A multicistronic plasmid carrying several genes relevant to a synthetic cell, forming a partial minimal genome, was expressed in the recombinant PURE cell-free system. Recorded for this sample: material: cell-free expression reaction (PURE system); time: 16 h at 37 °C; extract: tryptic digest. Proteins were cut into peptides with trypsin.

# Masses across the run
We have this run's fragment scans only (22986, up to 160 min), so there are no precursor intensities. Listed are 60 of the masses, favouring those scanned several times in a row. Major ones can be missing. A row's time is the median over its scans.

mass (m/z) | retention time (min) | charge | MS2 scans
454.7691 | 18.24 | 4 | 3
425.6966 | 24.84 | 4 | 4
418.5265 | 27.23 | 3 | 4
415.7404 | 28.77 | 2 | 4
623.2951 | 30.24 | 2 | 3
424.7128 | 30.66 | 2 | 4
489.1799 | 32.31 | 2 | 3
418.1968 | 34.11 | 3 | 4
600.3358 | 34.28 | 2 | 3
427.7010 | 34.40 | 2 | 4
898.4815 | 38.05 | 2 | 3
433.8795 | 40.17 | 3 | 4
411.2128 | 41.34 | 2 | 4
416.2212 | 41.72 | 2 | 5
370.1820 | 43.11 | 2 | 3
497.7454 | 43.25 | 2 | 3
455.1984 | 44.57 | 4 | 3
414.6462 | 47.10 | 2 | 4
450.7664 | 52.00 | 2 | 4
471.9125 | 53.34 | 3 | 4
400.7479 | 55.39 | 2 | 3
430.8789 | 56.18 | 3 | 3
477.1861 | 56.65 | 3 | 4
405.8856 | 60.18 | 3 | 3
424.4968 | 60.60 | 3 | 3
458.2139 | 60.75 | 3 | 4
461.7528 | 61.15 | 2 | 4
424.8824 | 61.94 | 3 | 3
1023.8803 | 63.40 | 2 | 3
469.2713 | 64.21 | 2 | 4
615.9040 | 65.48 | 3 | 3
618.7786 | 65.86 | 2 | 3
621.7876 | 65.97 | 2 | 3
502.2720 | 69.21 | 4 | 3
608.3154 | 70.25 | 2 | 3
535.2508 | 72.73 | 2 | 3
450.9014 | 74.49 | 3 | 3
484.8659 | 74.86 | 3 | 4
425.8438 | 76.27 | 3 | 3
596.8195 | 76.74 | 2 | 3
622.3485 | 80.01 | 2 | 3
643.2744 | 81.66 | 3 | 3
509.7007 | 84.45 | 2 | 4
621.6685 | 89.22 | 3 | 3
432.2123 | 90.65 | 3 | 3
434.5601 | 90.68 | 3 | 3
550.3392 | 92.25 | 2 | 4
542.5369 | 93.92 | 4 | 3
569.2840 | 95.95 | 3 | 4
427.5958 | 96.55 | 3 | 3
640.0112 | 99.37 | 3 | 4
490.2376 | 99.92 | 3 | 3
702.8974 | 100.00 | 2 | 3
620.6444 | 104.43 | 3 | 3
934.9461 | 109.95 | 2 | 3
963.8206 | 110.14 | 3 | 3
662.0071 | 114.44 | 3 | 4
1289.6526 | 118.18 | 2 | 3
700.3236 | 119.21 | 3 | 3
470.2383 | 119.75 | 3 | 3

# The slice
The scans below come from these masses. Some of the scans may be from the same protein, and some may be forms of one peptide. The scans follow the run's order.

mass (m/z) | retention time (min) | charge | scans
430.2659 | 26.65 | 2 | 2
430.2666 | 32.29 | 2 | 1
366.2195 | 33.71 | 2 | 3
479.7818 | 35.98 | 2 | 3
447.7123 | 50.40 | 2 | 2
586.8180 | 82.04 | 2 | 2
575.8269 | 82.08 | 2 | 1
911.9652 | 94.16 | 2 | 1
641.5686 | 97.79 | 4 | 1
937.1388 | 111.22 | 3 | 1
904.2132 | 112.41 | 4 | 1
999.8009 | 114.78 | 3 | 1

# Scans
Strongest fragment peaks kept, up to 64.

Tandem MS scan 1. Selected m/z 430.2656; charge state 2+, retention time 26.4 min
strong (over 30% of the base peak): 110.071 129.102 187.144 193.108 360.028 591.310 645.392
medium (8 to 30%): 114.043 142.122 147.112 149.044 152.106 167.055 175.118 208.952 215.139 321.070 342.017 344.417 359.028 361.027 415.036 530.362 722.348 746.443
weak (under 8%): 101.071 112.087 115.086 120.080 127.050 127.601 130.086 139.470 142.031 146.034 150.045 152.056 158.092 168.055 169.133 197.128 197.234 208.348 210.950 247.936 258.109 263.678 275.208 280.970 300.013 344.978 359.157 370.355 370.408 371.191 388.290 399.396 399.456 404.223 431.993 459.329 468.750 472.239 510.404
Putative peptide: LTDAAIKK (prob. 0.99)
Protein: Ribosome-recycling factor (frr, P0A807, Escherichia coli)
Explained peaks: 129.10 y_1-H2O, 130.09 y_1-NH3, 147.11 y_1, 187.14 a_2, 197.13 b_2-H2O, 215.14 b_2, 275.21 y_2, 388.29 y_3, 459.33 y_4, 472.24 b_5, 530.36 y_5, 645.39 y_6, 746.44 y_7

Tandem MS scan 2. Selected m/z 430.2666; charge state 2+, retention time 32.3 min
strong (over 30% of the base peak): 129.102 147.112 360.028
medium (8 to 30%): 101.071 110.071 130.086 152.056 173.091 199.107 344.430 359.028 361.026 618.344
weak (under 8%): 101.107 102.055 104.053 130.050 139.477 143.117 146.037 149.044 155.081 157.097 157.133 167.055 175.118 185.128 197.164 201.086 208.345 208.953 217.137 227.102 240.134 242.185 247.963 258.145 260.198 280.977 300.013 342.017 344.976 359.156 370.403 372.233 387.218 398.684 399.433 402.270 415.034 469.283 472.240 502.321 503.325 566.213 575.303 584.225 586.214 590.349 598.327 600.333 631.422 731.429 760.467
Putative peptide: KLTDAAIK (prob. 0.98)
Protein: Ribosome-recycling factor (frr, P0A807, Escherichia coli)
Explained peaks: 101.11 a_1, 129.10 y_1-H2O, 130.09 y_1-NH3, 147.11 y_1, 242.19 b_2, 260.20 y_2, 359.16 int. TDAA, 402.27 y_4, 600.33 b_6, 618.34 y_6, 731.43 y_7

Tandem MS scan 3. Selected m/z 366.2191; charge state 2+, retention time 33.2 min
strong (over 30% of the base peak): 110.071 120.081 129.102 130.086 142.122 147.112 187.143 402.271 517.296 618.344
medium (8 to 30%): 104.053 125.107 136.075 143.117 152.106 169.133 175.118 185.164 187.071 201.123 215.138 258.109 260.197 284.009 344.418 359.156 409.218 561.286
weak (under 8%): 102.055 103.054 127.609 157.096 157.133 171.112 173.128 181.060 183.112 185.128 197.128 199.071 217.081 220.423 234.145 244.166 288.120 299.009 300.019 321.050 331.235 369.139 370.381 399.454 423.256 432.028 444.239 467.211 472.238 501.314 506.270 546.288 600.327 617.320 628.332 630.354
Compared with scan 1, the neutral mass is about 128.09 Da lighter. Recurring here: scan 1's b_2, b_5 and y_1. Moved by the same mass: scan 1's y_3 to 260.20 (y_2 here), y_4 to 331.24 (y_3 here), y_5 to 402.27 (y_4 here), y_6 to 517.30 (y_5 here), y_7 to 618.34 (y_6 here).
Putative peptide: LTDAAIK (prob. 0.99)
Protein: Ribosome-recycling factor (frr, P0A807, Escherichia coli)
Explained peaks: 129.10 y_1-H2O, 130.09 y_1-NH3, 147.11 y_1, 187.14 a_2, 197.13 b_2-H2O, 215.14 b_2, 258.11 int. DAA, 260.20 y_2, 288.12 int. TDA, 331.24 y_3, 359.16 int. TDAA, 402.27 y_4, 472.24 b_5, 517.30 y_5, 600.33 y_6-H2O, 618.34 y_6

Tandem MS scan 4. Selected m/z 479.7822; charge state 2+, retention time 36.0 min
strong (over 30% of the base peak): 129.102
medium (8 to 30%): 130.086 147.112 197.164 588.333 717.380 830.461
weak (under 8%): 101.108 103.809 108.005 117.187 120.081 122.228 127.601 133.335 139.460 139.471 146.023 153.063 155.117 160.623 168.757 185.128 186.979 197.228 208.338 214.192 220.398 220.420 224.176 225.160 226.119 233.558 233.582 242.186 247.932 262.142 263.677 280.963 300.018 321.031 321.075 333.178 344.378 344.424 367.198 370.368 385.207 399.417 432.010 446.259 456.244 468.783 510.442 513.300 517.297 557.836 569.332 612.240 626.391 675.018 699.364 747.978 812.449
Putative peptide: KIEAALADK (prob. 0.99)
Protein: Ribosome-recycling factor (frr, P0A807, Escherichia coli)
Explained peaks: 101.11 a_1, 129.10 y_1-H2O, 130.09 y_1-NH3, 147.11 y_1, 214.19 a_2, 224.18 b_2-H2O, 225.16 b_2-NH3, 242.19 b_2, 262.14 y_2, 333.18 y_3, 385.21 int. IEAA, 446.26 y_4, 513.30 b_5, 517.30 y_5, 588.33 y_6, 626.39 b_6, 699.36 y_7-H2O, 717.38 y_7, 812.45 b_8, 830.46 y_8

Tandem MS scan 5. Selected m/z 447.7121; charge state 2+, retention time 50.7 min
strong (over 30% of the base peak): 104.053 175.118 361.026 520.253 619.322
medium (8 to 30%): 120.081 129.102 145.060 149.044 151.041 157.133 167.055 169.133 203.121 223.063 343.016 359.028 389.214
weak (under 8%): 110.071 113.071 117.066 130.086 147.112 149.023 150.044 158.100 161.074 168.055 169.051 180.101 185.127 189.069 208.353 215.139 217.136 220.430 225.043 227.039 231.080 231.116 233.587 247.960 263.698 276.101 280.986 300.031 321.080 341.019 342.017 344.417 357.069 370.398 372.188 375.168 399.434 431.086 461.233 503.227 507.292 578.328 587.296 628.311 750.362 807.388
Putative peptide: none found

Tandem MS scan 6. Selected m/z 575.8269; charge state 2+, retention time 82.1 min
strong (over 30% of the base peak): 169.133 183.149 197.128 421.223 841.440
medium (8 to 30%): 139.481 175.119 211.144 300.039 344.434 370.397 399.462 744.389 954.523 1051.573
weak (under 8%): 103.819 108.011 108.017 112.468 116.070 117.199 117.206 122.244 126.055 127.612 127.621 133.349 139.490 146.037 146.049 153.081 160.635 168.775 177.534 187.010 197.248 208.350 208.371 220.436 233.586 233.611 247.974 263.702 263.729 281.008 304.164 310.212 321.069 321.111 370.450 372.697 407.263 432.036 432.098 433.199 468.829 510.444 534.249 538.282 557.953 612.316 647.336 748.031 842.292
Putative peptide: VPLPPLTEER (prob. 0.99)
Protein: Ribosome-recycling factor (frr, P0A807, Escherichia coli)
Explained peaks: 169.13 a_2, 175.12 y_1, 183.15 int. PL-CO, 197.13 b_2, 211.14 int. PL, 304.16 y_2, 310.21 b_3, 372.70 y_6++, 407.26 b_4, 421.22 y_7++, 433.20 y_3, 534.25 y_4, 538.28 int. PPLTE, 647.34 y_5, 744.39 y_6, 841.44 y_7, 954.52 y_8, 1051.57 y_9

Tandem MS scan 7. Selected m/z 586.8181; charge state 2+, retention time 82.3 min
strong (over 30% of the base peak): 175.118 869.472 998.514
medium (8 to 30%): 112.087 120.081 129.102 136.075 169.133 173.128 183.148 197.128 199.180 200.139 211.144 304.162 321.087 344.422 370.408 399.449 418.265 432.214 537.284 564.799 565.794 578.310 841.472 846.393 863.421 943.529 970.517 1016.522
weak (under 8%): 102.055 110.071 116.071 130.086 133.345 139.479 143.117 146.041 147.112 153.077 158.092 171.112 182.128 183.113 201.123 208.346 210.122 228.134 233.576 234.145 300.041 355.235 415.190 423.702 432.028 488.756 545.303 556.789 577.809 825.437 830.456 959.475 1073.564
Relative to scan 6, the neutral mass is about 21.98 Da heavier. The peaks in common include scan 6's b_2, y_1 and y_2. Moved by the same mass, divided by the ion's charge: scan 6's y_7 to 863.42, y_7++ to 432.21, y_9 to 1073.56.
Putative peptide: VPLPPLTEER with a sodium ion in place of a proton (+21.982 Da); the site is not settled (prob. 0.90)
Protein: Ribosome-recycling factor (frr, P0A807, Escherichia coli)
Explained peaks: 102.06 imm E, 112.09 imm R-NH3, 158.09 y_1-NH3, 169.13 a_2, 175.12 y_1, 183.15 int. PL-CO, 197.13 b_2, 211.14 int. PL, 304.16 y_2, 423.70 y_7-NH3++, 432.21 y_7++, 488.76 y_8++, 537.28 y_9++, 577.81 prec-H2O++, 578.31 prec-H2O++ M+1, 841.47 a_8, 846.39 y_7-NH3, 863.42 y_7, 869.47 b_8, 959.48 y_8-NH3, 970.52 a_9, 998.51 b_9, 1073.56 y_9

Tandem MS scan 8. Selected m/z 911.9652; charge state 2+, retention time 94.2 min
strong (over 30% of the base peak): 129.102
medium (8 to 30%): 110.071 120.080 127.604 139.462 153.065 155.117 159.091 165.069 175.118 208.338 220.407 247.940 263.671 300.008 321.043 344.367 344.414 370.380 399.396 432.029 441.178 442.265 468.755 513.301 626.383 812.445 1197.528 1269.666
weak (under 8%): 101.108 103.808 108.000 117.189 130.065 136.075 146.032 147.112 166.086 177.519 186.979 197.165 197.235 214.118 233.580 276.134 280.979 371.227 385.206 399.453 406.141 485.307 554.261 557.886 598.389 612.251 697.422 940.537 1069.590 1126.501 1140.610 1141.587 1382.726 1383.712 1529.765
Compared with scan 4, this peptide measures about 864.37 Da heavier. Recurring here: that scan's b_5, b_6 and b_8. Moved by the same mass: scan 4's y_2 to 1126.50 (y_9 here), y_3 to 1197.53 (y_10 here).
Putative peptide: KIEAALADKEAELM(+15.99)QF (prob. 0.99)
Protein: Ribosome-recycling factor (frr, P0A807, Escherichia coli)
Explained peaks: 101.11 a_1, 120.08 imm F, 166.09 y_1, 276.13 y_2-H2O, 371.23 b_3, 385.21 int. IEAA, 441.18 y_3, 442.27 b_4, 485.31 a_5, 513.30 b_5, 554.26 y_4, 598.39 a_6, 626.38 b_6, 697.42 b_7, 812.45 b_8, 940.54 b_9, 1069.59 b_10, 1126.50 y_9, 1140.61 b_11, 1197.53 y_10, 1269.67 b_12, 1382.73 b_13, 1529.77 b_14

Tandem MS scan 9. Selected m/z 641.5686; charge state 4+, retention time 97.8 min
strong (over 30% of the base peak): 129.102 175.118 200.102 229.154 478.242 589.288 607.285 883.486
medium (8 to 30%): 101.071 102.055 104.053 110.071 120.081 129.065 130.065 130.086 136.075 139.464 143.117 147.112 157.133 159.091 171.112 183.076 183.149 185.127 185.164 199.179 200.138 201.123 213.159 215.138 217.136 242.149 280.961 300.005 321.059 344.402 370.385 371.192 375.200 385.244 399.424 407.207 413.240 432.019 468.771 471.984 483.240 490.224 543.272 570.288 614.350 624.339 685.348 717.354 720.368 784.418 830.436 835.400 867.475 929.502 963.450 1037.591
Putative peptide: AQLQEIAQTKAADMTGADIEAMTR (prob. 0.90)
Protein: Large ribosomal subunit protein uL11 (rplK, P0A7J9, Escherichia coli)
Explained peaks: 101.07 imm Q, 102.06 imm E, 104.05 imm M, 175.12 y_1, 183.08 b_2-NH3, 200.10 b_2, 371.19 int. LQE, 407.21 y_3, 478.24 y_4, 570.29 b_5, 607.29 y_5, 720.37 y_6, 835.40 y_7, 963.45 y_9

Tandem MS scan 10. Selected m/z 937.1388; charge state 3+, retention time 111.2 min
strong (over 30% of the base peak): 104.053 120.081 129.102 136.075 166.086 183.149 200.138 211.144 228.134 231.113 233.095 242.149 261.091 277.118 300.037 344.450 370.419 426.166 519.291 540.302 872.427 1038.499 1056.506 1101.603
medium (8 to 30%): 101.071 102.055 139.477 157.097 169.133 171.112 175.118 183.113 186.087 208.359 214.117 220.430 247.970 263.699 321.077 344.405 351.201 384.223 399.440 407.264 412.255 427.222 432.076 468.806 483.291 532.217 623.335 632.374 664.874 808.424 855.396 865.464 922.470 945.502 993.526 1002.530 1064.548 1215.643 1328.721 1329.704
Putative peptide: LQVAAGM(+15.99)ANPSPPVGPALGQQGVNIMEF (prob. 0.90)
Protein: Large ribosomal subunit protein uL11 (rplK, P0A7J9, Escherichia coli)
Explained peaks: 101.07 imm Q, 102.06 imm E, 104.05 imm M, 120.08 imm F, 166.09 y_1, 242.15 b_2, 277.12 y_2-H2O, 351.20 int. PPVG, 384.22 int. GVNI, 412.26 b_4, 426.17 y_3, 483.29 b_5, 519.29 int. PPVGPA, 808.42 b_9-CH4SO, 855.40 b_9-NH3, 872.43 b_9, 1038.50 b_11-H2O, 1056.51 b_11

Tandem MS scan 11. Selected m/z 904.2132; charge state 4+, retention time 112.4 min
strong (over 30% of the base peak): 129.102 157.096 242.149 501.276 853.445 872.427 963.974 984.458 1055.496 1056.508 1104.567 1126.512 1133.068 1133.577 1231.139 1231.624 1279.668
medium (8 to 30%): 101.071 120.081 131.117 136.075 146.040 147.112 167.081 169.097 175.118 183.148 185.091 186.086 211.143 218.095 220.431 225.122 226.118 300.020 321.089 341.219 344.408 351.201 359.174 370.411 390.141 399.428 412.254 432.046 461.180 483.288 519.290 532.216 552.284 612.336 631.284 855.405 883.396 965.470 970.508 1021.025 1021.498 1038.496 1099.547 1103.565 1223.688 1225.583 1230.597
Putative peptide: LQVAAGM(+15.99)ANPSPPVGPALGQQGVNIMEFCK(+42.05)AFNAK (prob. 0.35); or another sequence or form (prob. 0.65)
Protein: Large ribosomal subunit protein uL11 (rplK, P0A7J9, Escherichia coli), if the peptide is right
Explained peaks: 101.07 imm Q, 120.08 imm F, 129.10 y_1-H2O, 147.11 y_1, 157.10 int. VG, 167.08 int. PS-H2O, 169.10 int. PA, 185.09 int. PS, 186.09 int. AN, 225.12 b_2-NH3, 226.12 int. GPA, 242.15 b_2, 341.22 b_3, 351.20 int. PPVG, 359.17 int. NIM, 390.14 int. GM(+15.99)AN, 412.25 b_4, 483.29 b_5, 519.29 int. PPVGPA, 853.45 y_24+++, 855.41 b_9-NH3, 872.43 b_9, 963.97 y_17++, 970.51 y_8, 1038.50 b_11-H2O, 1056.51 b_11, 1099.55 y_9, 1104.57 y_20++, 1133.07 y_21++, 1133.58 y_21++ M+1, 1230.60 y_10, 1231.14 y_23++, 1279.67 y_24++

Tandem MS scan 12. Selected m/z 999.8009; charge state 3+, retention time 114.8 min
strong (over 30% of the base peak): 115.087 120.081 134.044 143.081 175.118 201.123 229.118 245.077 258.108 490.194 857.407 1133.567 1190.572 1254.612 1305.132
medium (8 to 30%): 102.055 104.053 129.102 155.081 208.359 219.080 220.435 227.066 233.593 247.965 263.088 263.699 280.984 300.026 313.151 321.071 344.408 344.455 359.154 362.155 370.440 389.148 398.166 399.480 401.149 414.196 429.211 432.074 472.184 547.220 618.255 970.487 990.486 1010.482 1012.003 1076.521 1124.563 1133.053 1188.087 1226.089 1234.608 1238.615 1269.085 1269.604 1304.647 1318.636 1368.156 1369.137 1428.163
Putative peptide: AADMTGADIEAMTRSIEGTARSMGLVVED (prob. 0.99)
Protein: Large ribosomal subunit protein uL11 (rplK, P0A7J9, Escherichia coli)
Explained peaks: 102.06 imm E, 104.05 imm M, 115.09 a_2, 134.04 y_1, 143.08 b_2, 201.12 int. SI, 219.08 int. SM, 229.12 int. DI, 245.08 y_2-H2O, 258.11 b_3, 263.09 y_2, 359.15 int. EGTA, 362.16 y_3, 389.15 b_4, 472.18 b_5-H2O, 490.19 b_5, 547.22 b_6, 618.26 b_7, 1012.00 y_19++, 1076.52 y_10, 1124.56 y_21-NH3++, 1133.05 y_21++, 1190.57 y_22++, 1226.09 y_23++, 1234.61 y_12, 1254.61 y_24++, 1269.09 b_25++, 1305.13 y_25++, 1318.64 b_26++, 1368.16 b_27++, 1428.16 y_27++

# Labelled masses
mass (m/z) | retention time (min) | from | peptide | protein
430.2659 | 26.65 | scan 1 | LTDAAIKK | frr
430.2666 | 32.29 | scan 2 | KLTDAAIK | frr
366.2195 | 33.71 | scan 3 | LTDAAIK | frr
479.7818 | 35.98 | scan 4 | KIEAALADK | frr
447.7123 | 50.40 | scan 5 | unassigned | -
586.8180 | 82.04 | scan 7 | VPLPPLTEER with a sodium ion in place of a proton (+21.982 Da); the site is not settled | frr
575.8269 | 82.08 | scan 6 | VPLPPLTEER | frr
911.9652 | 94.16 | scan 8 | KIEAALADKEAELM(+15.99)QF | frr
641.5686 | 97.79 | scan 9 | AQLQEIAQTKAADMTGADIEAMTR | rplK
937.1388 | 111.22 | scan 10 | LQVAAGM(+15.99)ANPSPPVGPALGQQGVNIMEF | rplK
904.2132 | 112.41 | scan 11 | LQVAAGM(+15.99)ANPSPPVGPALGQQGVNIMEFCK(+42.05)AFNAK (only a guess) | rplK, if the peptide is right
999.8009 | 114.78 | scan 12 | AADMTGADIEAMTRSIEGTARSMGLVVED | rplK

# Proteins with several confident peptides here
- Scans 1, 2, 3, 4, 6, 7 and 8: 6 peptides of Ribosome-recycling factor (frr, P0A807, Escherichia coli). These scans cover residues 100-109 and 162-185 of its 185 residues.
- Scans 9, 10 and 12: 3 peptides of Large ribosomal subunit protein uL11 (rplK, P0A7J9, Escherichia coli). These scans cover residues 11-38 and 104-142 of its 142 residues. Scan 11 may belong here too.